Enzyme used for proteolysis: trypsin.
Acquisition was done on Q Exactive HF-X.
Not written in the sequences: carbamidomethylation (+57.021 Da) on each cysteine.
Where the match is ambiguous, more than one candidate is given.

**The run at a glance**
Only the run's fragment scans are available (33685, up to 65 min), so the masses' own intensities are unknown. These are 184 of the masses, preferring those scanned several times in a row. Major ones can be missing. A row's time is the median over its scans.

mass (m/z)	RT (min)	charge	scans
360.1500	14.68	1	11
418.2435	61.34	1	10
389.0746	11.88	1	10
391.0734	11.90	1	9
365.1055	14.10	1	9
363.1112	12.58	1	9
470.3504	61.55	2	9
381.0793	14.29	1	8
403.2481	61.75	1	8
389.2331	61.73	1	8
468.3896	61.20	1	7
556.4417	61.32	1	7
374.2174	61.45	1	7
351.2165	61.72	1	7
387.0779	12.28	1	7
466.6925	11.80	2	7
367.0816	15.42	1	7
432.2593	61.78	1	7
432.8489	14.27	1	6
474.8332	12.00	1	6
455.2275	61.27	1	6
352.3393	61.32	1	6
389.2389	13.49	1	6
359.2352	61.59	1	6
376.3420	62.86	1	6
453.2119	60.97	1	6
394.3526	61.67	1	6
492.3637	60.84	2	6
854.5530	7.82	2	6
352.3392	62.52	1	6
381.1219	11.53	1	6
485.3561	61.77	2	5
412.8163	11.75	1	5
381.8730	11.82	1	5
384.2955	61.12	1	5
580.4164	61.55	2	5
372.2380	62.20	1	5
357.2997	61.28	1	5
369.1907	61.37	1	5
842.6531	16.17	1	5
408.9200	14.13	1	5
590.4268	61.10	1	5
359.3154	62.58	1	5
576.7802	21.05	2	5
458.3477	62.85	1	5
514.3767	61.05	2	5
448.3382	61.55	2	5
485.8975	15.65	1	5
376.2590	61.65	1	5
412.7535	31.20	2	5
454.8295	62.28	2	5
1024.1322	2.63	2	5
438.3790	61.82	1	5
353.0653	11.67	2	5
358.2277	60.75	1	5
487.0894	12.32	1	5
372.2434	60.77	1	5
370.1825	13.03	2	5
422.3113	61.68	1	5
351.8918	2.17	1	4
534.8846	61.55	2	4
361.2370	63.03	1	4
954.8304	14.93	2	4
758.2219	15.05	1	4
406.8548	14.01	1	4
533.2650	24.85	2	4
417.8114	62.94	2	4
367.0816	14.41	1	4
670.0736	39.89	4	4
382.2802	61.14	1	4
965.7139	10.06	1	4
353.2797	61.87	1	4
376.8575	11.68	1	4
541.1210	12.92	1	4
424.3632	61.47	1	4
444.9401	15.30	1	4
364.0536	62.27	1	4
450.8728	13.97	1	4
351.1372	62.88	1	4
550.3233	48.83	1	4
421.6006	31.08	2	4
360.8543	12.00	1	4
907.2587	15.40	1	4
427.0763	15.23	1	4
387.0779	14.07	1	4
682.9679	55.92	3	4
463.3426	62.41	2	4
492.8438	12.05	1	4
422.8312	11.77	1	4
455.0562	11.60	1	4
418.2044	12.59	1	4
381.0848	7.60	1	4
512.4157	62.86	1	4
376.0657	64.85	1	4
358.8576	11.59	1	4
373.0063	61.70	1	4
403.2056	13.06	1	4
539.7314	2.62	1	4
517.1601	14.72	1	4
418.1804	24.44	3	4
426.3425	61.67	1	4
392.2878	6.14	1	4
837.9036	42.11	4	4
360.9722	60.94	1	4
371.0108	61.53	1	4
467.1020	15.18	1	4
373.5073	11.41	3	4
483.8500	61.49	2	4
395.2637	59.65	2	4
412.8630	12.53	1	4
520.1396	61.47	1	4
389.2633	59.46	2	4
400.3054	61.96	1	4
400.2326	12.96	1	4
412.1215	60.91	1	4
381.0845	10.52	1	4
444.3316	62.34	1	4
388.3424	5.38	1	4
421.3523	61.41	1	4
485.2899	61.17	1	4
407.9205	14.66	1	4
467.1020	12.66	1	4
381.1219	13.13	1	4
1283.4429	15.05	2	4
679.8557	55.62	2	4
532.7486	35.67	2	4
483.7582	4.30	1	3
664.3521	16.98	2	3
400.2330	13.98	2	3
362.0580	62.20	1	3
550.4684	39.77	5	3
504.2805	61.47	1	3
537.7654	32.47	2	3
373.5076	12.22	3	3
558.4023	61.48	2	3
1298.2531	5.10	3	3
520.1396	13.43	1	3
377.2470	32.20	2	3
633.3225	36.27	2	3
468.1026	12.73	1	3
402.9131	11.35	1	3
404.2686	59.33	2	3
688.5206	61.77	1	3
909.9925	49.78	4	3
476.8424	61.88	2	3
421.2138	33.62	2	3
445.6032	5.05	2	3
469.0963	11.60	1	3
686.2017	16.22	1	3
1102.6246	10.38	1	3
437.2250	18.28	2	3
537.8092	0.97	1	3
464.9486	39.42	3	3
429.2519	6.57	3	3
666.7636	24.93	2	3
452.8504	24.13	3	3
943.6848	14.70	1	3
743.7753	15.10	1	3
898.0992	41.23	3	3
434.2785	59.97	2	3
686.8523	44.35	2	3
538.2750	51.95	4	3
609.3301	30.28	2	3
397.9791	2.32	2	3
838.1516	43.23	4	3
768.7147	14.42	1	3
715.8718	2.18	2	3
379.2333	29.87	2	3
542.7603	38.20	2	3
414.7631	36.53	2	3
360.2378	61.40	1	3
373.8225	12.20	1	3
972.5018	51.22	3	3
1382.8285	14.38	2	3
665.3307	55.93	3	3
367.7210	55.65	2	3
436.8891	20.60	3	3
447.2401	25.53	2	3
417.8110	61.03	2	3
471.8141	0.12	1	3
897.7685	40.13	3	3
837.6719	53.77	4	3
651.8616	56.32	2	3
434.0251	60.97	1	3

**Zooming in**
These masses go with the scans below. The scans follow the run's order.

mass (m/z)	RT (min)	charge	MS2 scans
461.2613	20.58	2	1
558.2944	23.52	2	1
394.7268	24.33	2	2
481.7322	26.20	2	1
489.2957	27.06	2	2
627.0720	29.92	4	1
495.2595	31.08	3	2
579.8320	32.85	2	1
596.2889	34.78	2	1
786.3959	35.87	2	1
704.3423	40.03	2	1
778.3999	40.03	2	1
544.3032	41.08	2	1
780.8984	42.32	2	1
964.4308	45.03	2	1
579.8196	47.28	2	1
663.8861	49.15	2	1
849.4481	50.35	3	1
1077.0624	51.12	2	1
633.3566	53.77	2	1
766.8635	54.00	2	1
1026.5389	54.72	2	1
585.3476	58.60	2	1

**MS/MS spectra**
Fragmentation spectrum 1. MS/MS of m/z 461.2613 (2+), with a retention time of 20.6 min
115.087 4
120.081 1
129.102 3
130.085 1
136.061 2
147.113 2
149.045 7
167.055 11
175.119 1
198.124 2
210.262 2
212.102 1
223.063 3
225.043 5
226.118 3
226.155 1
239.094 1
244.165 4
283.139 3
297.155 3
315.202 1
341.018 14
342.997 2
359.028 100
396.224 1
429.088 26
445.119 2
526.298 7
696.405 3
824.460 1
Fragment annotation:
y(1)	147.113
y(2)	244.165
y(3)	315.202
y(5)	526.298
y(7)	696.405
y(8)	824.460
b(2)	226.118
b(3)	297.155
b(4)	396.224
y(1)-H2O	129.102
y(1)-NH3	130.085
y(2)-H2O	226.155
a(2)	198.124
What it could be: {"PQAVPNAPK": "90%"}

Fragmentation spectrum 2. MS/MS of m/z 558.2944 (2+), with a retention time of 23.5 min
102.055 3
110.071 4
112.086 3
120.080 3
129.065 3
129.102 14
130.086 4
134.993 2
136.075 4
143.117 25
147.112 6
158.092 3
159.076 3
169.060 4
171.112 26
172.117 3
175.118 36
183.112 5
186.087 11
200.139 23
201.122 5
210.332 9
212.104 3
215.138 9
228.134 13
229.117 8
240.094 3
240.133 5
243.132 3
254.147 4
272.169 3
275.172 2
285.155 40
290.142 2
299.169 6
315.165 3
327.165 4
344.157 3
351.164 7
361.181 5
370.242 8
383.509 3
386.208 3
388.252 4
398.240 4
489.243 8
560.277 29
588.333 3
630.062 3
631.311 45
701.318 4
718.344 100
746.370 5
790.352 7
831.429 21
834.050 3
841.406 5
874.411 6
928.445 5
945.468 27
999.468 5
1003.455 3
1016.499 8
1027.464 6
Fragment annotation:
y(1)	175.118
y(2)	290.142
y(3)	361.181
y(4)	489.243
y(5)	560.277
y(6)	631.311
y(7)	718.344
y(8)	831.429
y(9)	945.468
y(10)	1016.499
b(2)	171.112
b(3)	285.155
b(4)	398.240
y(1)-NH3	158.092
y(3)-NH3	344.157
y(7)-NH3	701.318
y(7)-NH3^2+	351.164
y(9)-NH3	928.445
y(10)-NH3	999.468
a(2)	143.117
a(4)	370.242
internal SA	159.076
internal LS-H2O	183.112
internal AN	186.087
internal NL-CO	200.139
internal LS	201.122
internal NL	228.134
internal ANL	299.169
internal NLS	315.165
imm R-NH3	112.086
b(2) 13C	172.117
What it could be: {"VANLSAAQADR": "99%"}

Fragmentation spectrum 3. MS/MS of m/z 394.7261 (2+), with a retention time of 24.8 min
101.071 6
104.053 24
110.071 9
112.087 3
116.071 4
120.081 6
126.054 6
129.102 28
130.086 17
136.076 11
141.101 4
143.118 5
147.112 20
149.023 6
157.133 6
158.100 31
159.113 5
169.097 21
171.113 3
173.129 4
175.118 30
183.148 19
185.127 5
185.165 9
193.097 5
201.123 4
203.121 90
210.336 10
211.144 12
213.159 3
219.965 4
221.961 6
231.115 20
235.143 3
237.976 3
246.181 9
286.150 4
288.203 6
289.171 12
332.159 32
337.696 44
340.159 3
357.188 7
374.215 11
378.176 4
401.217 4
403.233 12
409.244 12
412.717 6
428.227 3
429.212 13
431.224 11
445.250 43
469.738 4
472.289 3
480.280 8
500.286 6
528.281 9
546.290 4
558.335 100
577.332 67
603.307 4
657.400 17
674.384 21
Fragment annotation:
y(1)	175.118
y(3)	374.215
y(4)	445.250
y(5)	558.335
b(2)	231.115
y(2)-NH3	286.150
y(3)-NH3	357.188
y(4)-NH3	428.227
a(2)	203.121
imm Q	101.071
imm M	104.053
imm R-NH3	112.087
What it could be: {"VMLAAQR": "85%"}

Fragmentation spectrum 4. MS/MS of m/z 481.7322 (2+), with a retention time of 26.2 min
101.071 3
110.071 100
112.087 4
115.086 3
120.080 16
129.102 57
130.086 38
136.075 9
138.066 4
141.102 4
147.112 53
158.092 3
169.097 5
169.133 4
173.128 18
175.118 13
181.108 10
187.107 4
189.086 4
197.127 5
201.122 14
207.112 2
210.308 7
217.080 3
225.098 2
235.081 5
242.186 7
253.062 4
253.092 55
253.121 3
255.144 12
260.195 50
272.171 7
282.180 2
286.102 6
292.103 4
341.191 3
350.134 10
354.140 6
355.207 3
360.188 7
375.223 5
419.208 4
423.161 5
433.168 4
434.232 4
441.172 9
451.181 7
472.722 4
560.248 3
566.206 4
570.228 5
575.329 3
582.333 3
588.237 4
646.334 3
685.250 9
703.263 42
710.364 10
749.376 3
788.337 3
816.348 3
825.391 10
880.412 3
Fragment annotation:
y(1)	147.112
y(2)	260.195
y(3)	375.223
y(6)	710.364
y(7)	825.391
b(2)	253.092
b(3)	354.140
b(4)	441.172
b(5)	588.237
b(6)	703.263
b(7)	816.348
y(1)-H2O	129.102
y(1)-NH3	130.086
y(2)-H2O	242.186
b(2)-H2O	235.081
b(4)-H2O	423.161
b(5)-H2O	570.228
b(6)-H2O	685.250
a(2)	225.098
precursor-H2O^2+	472.722
internal TS	189.086
internal DT	217.080
internal SFD	350.134
internal DTSF	451.181
imm H	110.071
imm F	120.080
What it could be: {"HDTSFDLK": "99%"}

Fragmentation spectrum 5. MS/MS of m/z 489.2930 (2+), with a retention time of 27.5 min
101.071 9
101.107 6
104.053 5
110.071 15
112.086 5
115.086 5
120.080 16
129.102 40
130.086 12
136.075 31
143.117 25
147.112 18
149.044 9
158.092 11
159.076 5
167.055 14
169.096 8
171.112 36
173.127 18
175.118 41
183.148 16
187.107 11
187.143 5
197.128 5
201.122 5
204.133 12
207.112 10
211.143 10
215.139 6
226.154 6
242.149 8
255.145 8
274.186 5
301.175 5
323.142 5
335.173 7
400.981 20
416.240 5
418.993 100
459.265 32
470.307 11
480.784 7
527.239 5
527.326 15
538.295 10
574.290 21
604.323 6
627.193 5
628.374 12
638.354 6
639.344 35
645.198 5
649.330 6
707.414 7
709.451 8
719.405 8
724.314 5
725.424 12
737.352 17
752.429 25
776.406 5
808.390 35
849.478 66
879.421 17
Fragment annotation:
y(1)	175.118
y(4)	538.295
y(5)	639.344
y(6)	752.429
y(7)	849.478
b(2)	226.154
y(1)-NH3	158.092
y(7)-H2O^2+	416.240
a(1)	101.107
imm R-NH3	112.086
imm Y	136.075
What it could be: {"KPLTLSYR": "99%"}

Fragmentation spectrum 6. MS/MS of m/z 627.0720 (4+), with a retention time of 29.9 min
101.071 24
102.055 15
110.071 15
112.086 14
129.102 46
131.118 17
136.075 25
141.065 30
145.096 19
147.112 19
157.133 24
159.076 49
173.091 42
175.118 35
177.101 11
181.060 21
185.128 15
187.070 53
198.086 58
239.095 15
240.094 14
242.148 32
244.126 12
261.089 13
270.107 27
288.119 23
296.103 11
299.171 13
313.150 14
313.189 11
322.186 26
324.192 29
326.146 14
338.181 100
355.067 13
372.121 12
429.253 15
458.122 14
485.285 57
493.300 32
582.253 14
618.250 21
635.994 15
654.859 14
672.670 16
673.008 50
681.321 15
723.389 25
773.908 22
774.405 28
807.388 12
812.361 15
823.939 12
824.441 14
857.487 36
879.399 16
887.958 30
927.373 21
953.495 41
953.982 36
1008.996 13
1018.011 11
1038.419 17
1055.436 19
Fragment annotation:
y(1)	175.118
y(4)	485.285
y(7)	857.487
y(7)^2+	429.253
y(8)^2+	493.300
y(11)^2+	654.859
y(12)^2+	723.389
y(13)^2+	773.908
y(15)^2+	887.958
y(16)^2+	953.495
y(16)^3+	635.994
b(2)	187.070
b(3)	288.119
y(17)-NH3^2+	1008.996
b(3)-H2O	270.107
a(2)	159.076
internal VTH	338.181
imm Q	101.071
imm E	102.055
imm H	110.071
imm R-NH3	112.086
y(13)^2+ 13C	774.405
What it could be: {"GETALQMEVTHAHDKPFKPVNR": "99%"}

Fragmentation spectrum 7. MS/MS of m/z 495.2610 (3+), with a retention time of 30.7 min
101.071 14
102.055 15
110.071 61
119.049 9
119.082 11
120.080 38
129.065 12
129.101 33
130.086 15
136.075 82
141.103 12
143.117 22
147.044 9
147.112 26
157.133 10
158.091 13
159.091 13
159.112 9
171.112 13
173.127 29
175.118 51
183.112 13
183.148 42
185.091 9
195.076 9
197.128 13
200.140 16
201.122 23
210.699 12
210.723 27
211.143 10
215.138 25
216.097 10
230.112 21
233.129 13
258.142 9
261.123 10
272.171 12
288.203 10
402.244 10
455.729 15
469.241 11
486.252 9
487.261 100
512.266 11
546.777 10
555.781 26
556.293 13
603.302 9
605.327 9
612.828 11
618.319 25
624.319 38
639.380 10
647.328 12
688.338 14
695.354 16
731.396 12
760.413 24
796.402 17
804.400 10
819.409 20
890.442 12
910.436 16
Fragment annotation:
y(1)	175.118
y(4)	487.261
y(5)	624.319
y(6)	695.354
y(7)	796.402
y(8)	910.436
y(8)^2+	455.729
y(9)^2+	512.266
y(10)^2+	555.781
b(2)	261.123
y(1)-NH3	158.091
y(10)-H2O^2+	546.777
a(2)	233.129
imm H	110.071
imm Y	136.075
What it could be: {"YPLSLNTAHPTNR": "99%"}

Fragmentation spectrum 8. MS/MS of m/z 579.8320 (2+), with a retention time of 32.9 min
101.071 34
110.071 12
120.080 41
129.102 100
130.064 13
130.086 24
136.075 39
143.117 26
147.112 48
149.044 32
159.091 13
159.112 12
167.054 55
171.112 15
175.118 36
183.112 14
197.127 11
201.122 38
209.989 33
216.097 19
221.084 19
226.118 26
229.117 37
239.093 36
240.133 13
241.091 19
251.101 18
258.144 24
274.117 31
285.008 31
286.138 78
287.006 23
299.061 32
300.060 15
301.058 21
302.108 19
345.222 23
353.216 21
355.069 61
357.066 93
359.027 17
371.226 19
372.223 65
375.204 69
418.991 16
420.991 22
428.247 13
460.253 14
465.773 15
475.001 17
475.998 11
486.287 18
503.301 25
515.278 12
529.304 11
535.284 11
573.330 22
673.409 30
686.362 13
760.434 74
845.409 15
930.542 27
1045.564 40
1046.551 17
Fragment annotation:
y(1)	147.112
y(3)	375.204
y(4)	503.301
y(6)	673.409
y(7)	760.434
y(9)	930.542
y(9)^2+	465.773
y(10)	1045.564
b(2)	229.117
b(3)	286.138
y(1)-H2O	129.102
y(1)-NH3	130.086
a(2)	201.122
a(3)	258.144
internal LSGI	371.226
What it could be: {"IDGLSGIKPMK": "99%"}

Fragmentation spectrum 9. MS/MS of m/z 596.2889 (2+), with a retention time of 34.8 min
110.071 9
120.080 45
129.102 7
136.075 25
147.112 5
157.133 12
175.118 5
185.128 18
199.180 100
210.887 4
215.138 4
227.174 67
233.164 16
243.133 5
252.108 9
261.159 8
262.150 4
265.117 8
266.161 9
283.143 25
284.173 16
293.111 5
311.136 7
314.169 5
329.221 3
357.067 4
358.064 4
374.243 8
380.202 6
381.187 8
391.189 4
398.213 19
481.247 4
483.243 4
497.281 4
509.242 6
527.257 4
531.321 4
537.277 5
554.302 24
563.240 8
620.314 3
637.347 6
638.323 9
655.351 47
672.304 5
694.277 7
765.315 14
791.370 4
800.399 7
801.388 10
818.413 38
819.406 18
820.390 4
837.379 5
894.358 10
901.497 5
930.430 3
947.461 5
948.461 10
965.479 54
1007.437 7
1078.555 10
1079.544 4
Fragment annotation:
y(1)	175.118
y(2)	262.150
y(3)	391.189
y(5)	563.240
y(6)	694.277
y(7)	765.315
y(8)	894.358
y(9)	1007.437
b(2)	185.128
b(8)	801.388
b(9)	930.430
a(2)	157.133
What it could be: {"IALEAMGDESR": "90%"}
Looks chimeric with: ILFYTGVNHK, 2+, precursor 596.33. Ions: y(1) 147.112, b(2) 227.174, y(2) 284.173, b(3) 374.243, y(3) 398.213, y(4) 497.281, y(5) 554.302, y(6) 655.351, y(7) 818.413, y(8) 965.479

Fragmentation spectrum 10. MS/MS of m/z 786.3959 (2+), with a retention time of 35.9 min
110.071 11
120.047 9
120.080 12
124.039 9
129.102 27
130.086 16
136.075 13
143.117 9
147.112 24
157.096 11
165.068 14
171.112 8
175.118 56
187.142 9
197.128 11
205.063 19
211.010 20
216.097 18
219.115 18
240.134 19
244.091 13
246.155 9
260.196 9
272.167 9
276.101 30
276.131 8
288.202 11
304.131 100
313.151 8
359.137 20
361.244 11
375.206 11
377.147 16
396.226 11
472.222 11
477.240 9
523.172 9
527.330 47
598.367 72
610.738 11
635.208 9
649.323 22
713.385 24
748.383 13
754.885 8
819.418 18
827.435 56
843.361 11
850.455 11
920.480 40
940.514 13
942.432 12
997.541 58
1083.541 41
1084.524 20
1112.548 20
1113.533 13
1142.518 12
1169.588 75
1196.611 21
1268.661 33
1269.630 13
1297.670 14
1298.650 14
Fragment annotation:
y(1)	175.118
y(2)	246.155
y(5)	527.330
y(6)	598.367
y(7)	713.385
y(8)	827.435
y(9)	940.514
y(10)	997.541
y(11)	1112.548
y(12)	1169.588
y(13)	1268.661
b(2)	157.096
b(3)	304.131
b(12)	1142.518
b(3)-CH4SO	240.134
a(2)	129.102
internal GI-CO	143.117
internal GI	171.112
internal GM[Oxidation]	205.063
What it could be: {"VGM[Oxidation]VGDGINDAPALAR": "99%"}

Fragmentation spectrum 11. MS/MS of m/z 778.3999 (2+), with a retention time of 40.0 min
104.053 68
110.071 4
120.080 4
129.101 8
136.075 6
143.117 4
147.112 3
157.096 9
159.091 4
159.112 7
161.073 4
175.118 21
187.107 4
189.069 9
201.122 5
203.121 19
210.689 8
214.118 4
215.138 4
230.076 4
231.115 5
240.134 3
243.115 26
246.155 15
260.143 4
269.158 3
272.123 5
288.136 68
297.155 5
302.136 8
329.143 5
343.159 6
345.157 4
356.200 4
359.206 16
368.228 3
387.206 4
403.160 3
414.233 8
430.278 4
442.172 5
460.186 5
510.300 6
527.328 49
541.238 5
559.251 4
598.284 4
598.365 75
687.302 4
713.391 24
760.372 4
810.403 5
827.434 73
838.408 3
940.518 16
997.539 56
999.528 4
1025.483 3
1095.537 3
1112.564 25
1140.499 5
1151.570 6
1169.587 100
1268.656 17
Relative to scan 10, the neutral mass is about 15.99 Da lighter. Recurring here: scan 10's y(6), y(7), y(8), y(9), y(10), y(11), y(12) and y(13). Moved by the same mass: scan 10's b(3) to 288.136.
Fragment annotation:
y(1)	175.118
y(2)	246.155
y(4)	430.278
y(5)	527.328
y(6)	598.365
y(7)	713.391
y(8)	827.434
y(9)	940.518
y(10)	997.539
y(11)	1112.564
y(12)	1169.587
y(13)	1268.656
b(2)	157.096
b(3)	288.136
b(4)	387.206
b(6)	559.251
y(5)-NH3	510.300
y(8)-NH3	810.403
y(11)-NH3	1095.537
y(12)-H2O	1151.570
b(6)-H2O	541.238
a(2)	129.101
a(3)	260.143
internal GM-CO	161.073
internal GM	189.069
internal MV-CO	203.121
internal ND	230.076
internal MV	231.115
internal APA	240.134
internal VGD	272.123
internal VGDG	329.143
internal IND	343.159
internal GMVG	345.157
internal MVGD	403.160
imm M	104.053
What it could be: {"VGMVGDGINDAPALAR": "99%"}

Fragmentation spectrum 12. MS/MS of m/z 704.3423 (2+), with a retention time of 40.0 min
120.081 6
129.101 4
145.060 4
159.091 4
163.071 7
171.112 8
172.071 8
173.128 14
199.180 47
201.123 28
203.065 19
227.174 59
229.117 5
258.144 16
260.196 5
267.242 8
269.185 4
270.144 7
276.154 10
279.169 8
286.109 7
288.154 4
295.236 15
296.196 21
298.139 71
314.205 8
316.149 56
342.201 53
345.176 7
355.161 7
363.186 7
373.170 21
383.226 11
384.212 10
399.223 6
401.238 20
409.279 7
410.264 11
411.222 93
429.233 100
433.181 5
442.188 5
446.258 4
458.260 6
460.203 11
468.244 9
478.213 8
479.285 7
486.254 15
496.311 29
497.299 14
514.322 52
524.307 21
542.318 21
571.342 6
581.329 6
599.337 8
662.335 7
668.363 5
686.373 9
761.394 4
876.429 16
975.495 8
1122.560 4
Fragment annotation: -
What it could be: unknown

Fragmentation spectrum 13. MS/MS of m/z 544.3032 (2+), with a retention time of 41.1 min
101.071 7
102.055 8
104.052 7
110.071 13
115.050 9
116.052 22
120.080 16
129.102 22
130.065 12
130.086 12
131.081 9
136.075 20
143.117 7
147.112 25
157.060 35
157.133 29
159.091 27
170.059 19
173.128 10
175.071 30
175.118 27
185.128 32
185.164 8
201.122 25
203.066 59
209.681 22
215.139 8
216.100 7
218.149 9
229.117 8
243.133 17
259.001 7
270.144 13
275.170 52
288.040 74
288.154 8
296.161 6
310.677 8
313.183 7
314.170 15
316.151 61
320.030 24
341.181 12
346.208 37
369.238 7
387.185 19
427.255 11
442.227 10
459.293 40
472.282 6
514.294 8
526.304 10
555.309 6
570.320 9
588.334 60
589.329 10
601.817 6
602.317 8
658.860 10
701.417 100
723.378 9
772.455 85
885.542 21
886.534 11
Fragment annotation:
y(1)	147.112
y(2)	218.149
y(3)	275.170
y(4)	346.208
y(5)	459.293
y(6)	588.334
y(7)	701.417
y(8)	772.455
y(9)	885.542
b(2)	203.066
b(3)	316.151
b(4)	387.185
y(1)-H2O	129.102
y(1)-NH3	130.086
y(2)-NH3	201.122
y(6)-H2O	570.320
a(2)	175.071
a(3)	288.154
internal LA-CO	157.133
internal LA	185.128
internal LE-CO	215.139
internal DL	229.117
internal LE	243.133
internal ALE-H2O	296.161
internal ALE	314.170
internal LALE	427.255
imm E	102.055
What it could be: {"SDLALELAGAK": "99%"}

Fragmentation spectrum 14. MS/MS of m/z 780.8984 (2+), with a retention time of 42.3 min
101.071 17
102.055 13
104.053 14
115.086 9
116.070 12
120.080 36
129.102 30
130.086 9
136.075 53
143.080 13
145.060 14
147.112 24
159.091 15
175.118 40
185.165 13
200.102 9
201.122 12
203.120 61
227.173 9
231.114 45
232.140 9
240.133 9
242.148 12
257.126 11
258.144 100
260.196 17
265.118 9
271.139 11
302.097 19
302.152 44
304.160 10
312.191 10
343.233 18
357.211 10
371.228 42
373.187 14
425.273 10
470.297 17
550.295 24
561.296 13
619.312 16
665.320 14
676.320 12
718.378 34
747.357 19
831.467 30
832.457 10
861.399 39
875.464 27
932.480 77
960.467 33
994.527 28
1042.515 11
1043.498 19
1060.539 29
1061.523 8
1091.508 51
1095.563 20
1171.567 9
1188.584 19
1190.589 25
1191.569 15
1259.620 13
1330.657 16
Fragment annotation:
y(1)	175.118
y(2)	304.160
y(4)	550.295
y(5)	665.320
y(7)	875.464
y(8)	932.480
y(9)	1060.539
y(10)	1188.584
y(11)	1259.620
y(12)	1330.657
b(2)	231.114
b(3)	302.152
b(4)	373.187
y(9)-H2O	1042.515
y(9)-NH3	1043.498
y(10)-NH3	1171.567
a(2)	203.120
internal VAA	242.148
internal AAQ	271.139
imm Q	101.071
imm E	102.055
imm M	104.053
imm F	120.080
What it could be: {"MVAAQQGPIDFVER": "99%"}

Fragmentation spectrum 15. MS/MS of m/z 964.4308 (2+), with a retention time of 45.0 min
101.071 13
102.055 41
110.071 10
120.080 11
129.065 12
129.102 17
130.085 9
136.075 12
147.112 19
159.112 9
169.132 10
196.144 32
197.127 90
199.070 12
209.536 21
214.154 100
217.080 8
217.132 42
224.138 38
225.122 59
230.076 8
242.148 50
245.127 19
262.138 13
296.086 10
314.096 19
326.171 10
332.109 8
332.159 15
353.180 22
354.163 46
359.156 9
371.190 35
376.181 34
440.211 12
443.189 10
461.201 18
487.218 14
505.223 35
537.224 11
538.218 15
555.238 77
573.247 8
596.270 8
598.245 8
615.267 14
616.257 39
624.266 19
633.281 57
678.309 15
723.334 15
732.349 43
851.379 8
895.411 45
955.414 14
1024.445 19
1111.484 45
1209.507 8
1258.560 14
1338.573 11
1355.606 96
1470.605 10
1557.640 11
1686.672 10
Fragment annotation: -
What it could be: no reliable match

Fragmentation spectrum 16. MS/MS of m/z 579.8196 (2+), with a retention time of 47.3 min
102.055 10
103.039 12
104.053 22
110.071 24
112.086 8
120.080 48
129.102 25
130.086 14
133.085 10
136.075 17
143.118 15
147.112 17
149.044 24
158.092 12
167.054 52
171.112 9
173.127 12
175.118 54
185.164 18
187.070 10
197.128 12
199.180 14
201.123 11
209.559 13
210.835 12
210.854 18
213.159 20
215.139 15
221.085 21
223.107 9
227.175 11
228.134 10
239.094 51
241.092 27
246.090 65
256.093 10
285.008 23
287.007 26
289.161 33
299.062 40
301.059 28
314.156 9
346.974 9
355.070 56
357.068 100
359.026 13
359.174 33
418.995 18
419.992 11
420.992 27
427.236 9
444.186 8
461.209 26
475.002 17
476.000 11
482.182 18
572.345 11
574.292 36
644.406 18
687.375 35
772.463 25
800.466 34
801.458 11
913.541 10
Fragment annotation:
y(1)	175.118
y(3)	289.161
y(5)	461.209
y(6)	574.292
y(7)	687.375
y(8)	800.466
y(9)	913.541
b(2)	246.090
b(3)	359.174
y(1)-NH3	158.092
y(5)-NH3	444.186
imm M	104.053
imm R-NH3	112.086
What it could be: {"MNILIIGN[Deamidated]GGR": "95%"}

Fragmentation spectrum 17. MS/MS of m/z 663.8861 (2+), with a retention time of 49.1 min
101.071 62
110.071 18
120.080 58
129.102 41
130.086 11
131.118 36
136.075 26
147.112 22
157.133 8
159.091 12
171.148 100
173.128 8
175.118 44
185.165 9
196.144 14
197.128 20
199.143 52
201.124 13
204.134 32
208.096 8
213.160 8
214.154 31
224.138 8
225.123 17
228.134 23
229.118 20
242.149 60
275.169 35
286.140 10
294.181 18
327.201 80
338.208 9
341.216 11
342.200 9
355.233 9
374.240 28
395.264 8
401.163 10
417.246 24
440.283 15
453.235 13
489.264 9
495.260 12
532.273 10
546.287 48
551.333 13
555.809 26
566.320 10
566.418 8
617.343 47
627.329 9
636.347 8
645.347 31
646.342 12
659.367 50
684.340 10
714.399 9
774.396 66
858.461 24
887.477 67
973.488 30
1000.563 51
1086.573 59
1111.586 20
Fragment annotation:
y(1)	147.112
y(2)	204.134
y(3)	275.169
y(4)	374.240
y(5)	489.264
y(6)	546.287
y(7)	659.367
y(8)	774.396
y(9)	887.477
y(10)	1000.563
b(2)	199.143
b(3)	327.201
b(4)	440.283
y(1)-H2O	129.102
y(1)-NH3	130.086
y(11)-NH3	1111.586
y(11)-H2O^2+	555.809
a(2)	171.148
internal LD-CO	201.124
internal QL-CO	214.154
internal VQ	228.134
internal LD	229.118
internal QL	242.149
internal DLG	286.140
internal VQL	341.216
internal LLD	342.200
internal QLL	355.233
internal DLGD	401.163
imm Q	101.071
What it could be: {"VVQLLDLGDVAGK": "99%"}

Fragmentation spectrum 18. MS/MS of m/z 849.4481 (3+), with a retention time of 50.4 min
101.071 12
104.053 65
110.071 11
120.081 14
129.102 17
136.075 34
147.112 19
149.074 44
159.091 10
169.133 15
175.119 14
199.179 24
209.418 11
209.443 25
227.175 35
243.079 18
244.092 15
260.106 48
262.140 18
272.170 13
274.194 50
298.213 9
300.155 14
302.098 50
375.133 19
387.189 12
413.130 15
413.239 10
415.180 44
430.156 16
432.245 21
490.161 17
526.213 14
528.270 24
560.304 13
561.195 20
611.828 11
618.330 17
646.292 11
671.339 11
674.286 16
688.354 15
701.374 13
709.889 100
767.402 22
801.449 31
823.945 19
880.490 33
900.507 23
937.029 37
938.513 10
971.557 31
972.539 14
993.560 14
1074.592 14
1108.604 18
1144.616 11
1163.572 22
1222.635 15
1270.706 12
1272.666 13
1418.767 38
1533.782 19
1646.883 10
Fragment annotation:
y(1)	147.112
y(2)	262.140
y(4)	432.245
y(5)	560.304
y(6)	688.354
y(7)	801.449
y(8)	900.507
y(9)	971.557
y(10)	1108.604
y(11)	1222.635
y(11)^2+	611.828
y(13)	1418.767
y(13)^2+	709.889
y(14)	1533.782
y(14)^2+	767.402
y(15)	1646.883
y(15)^2+	823.945
y(16)^2+	880.490
y(17)^2+	937.029
y(18)^2+	993.560
b(2)	260.106
b(3)	375.133
b(4)	490.161
b(5)	561.195
b(6)	674.286
y(1)-H2O	129.102
y(6)-NH3	671.339
y(13)-NH3^2+	701.374
b(2)-NH3	243.079
internal II-CO	199.179
internal II	227.175
internal QD	244.092
internal AII	298.213
internal DAI	300.155
internal DDA	302.098
internal DAII	413.239
internal DDAI	415.180
internal QDDA	430.156
internal PVNHAV	618.330
imm Q	101.071
imm M	104.053
imm H	110.071
What it could be: {"MQDDAIIILDPVNHAVIQQGLDK": "99%"}

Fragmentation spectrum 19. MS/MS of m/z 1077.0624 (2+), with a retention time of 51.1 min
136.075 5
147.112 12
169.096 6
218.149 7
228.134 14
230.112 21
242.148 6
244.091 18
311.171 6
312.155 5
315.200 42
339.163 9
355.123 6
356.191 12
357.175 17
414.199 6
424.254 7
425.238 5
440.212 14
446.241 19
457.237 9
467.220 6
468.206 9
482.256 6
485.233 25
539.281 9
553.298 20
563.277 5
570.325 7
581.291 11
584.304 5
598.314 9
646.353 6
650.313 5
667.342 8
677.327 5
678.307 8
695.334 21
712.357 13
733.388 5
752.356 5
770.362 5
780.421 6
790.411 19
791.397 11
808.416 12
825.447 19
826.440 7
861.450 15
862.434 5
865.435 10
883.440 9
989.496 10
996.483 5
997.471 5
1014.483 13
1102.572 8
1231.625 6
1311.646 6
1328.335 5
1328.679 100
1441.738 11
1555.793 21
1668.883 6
Fragment annotation:
y(1)	147.112
y(2)	218.149
y(3)	315.200
y(4)	446.241
y(6)	646.353
y(7)	733.388
y(8)	790.411
y(9)	861.450
y(10)	989.496
y(12)	1231.625
y(13)	1328.679
y(15)	1555.793
y(16)	1668.883
b(3)	242.148
b(4)	356.191
b(5)	485.233
b(6)	598.314
b(7)	712.357
b(8)	825.447
y(13)-NH3	1311.646
y(16)-NH3^2+	826.440
b(4)-NH3	339.163
b(5)-H2O	467.220
b(5)-NH3	468.206
b(6)-NH3	581.291
b(7)-NH3	695.334
b(8)-NH3	808.416
a(5)	457.237
a(6)	570.325
internal PA	169.096
internal LN	228.134
internal NE	244.091
internal LNE	357.175
internal PELQA	539.281
What it could be: {"AGLNEINLPELQAGSSIMPAK": "99%"}

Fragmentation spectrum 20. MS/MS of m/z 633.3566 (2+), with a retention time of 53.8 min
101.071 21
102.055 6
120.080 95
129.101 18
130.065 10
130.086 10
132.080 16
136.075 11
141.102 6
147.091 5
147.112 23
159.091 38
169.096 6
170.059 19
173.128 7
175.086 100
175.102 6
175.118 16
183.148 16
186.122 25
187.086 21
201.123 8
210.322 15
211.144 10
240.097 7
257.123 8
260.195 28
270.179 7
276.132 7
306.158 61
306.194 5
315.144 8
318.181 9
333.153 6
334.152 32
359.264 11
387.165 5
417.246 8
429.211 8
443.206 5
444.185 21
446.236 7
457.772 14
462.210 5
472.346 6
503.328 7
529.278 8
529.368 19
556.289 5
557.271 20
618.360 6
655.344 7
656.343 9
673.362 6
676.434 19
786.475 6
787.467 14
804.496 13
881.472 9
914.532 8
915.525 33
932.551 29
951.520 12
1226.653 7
Fragment annotation:
y(1)	147.112
y(2)	260.195
y(3)	359.264
y(4)	472.346
y(5)	529.368
y(6)	676.434
y(7)	804.496
y(8)	932.551
b(2)	334.152
b(3)	462.210
y(1)-H2O	129.101
y(1)-NH3	130.086
y(7)-NH3	787.467
y(8)-NH3	915.525
a(2)	306.158
internal QQ	257.123
internal GLV	270.179
internal QF	276.132
internal WQ	315.144
internal FGL	318.181
internal QFG	333.153
internal FGLV	417.246
internal QFGL	446.236
imm Q	101.071
imm F	120.080
imm W	159.091
What it could be: {"FWQQFGLVLK": "99%"}

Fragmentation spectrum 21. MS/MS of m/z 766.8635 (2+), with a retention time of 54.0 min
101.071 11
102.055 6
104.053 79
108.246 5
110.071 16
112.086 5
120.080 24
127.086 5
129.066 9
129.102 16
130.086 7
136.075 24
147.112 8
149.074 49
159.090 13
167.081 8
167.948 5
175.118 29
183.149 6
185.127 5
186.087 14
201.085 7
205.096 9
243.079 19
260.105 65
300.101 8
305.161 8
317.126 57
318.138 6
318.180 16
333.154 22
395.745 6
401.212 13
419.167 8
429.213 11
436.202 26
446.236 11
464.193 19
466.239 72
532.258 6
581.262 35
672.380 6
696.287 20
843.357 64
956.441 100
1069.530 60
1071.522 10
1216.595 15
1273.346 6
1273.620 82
Fragment annotation:
y(1)	175.118
y(4)	466.239
y(5)	581.262
y(6)	696.287
y(7)	843.357
y(8)	956.441
y(9)	1069.530
y(10)	1216.595
y(11)	1273.620
b(2)	260.105
b(3)	317.126
b(4)	464.193
b(2)-NH3	243.079
b(3)-NH3	300.101
a(4)	436.202
internal GA	129.066
internal QG	186.087
internal GF	205.096
internal GFI	318.180
internal QGF	333.154
internal QGFI	446.236
imm Q	101.071
imm M	104.053
imm R-NH3	112.086
imm F	120.080
imm Y	136.075
What it could be: {"MQGFIIFDDYGAR": "99%"}

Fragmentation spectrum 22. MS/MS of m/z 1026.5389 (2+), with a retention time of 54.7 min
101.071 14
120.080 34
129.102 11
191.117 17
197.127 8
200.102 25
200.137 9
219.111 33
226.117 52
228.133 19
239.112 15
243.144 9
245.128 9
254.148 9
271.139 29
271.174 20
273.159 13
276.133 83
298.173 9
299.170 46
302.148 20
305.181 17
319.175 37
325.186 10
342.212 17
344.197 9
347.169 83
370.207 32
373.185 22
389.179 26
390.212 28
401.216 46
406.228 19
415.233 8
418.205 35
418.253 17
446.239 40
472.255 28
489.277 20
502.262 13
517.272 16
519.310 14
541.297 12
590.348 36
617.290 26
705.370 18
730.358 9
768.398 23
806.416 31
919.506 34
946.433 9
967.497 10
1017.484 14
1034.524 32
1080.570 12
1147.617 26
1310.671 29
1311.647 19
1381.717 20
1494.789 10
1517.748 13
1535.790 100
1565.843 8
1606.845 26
Fragment annotation:
y(3)	305.181
y(4)	406.228
y(5)	519.310
y(6)	590.348
y(7)	705.370
y(8)	806.416
y(9)	919.506
y(10)	1034.524
y(11)	1147.617
y(12)	1310.671
y(14)	1535.790
y(14)^2+	768.398
y(15)	1606.845
b(2)	219.111
b(3)	276.133
b(4)	347.169
b(5)	446.239
b(6)	517.272
y(1)-H2O	129.102
a(2)	191.117
a(4)	319.175
a(6)	489.277
internal AGA	200.102
internal PQ	226.117
internal GAV	228.133
internal AGAV	299.170
internal PQY	389.179
internal PQYL	502.262
internal PQYLD	617.290
imm Q	101.071
imm F	120.080
What it could be: {"FAGAVAPQYLDLTDALTGTK": "99%"}

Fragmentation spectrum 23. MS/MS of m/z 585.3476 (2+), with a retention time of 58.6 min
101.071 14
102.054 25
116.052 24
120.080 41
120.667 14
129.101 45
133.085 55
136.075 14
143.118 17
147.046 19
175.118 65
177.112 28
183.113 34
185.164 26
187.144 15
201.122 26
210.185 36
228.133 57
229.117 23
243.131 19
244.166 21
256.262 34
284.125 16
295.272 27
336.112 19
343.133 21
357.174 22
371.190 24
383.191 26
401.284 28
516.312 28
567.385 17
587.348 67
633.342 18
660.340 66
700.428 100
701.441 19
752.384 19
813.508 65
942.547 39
Fragment annotation:
y(1)	175.118
y(3)	401.284
y(4)	516.312
y(5)	587.348
y(6)	700.428
y(7)	813.508
y(8)	942.547
b(3)	228.133
b(4)	357.174
a(2)	101.071
imm E	102.054
What it could be: {"GAVELIADLLR": "99%"}

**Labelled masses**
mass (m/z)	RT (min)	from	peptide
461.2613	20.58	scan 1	PQAVPNAPK
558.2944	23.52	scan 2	VANLSAAQADR
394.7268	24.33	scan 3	VMLAAQR
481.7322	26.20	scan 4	HDTSFDLK
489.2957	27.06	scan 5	KPLTLSYR
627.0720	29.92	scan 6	GETALQMEVTHAHDKPFKPVNR
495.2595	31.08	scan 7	YPLSLNTAHPTNR
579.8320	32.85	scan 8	IDGLSGIKPMK
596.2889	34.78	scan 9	IALEAMGDESR
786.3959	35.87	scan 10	VGM[Oxidation]VGDGINDAPALAR
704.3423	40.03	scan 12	no label
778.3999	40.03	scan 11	VGMVGDGINDAPALAR
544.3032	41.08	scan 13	SDLALELAGAK
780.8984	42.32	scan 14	MVAAQQGPIDFVER
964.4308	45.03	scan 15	no label
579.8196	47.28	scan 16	MNILIIGN[Deamidated]GGR
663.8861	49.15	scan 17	VVQLLDLGDVAGK
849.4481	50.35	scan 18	MQDDAIIILDPVNHAVIQQGLDK
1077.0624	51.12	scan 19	AGLNEINLPELQAGSSIMPAK
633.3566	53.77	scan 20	FWQQFGLVLK
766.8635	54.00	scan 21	MQGFIIFDDYGAR
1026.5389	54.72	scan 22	FAGAVAPQYLDLTDALTGTK
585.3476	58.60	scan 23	GAVELIADLLR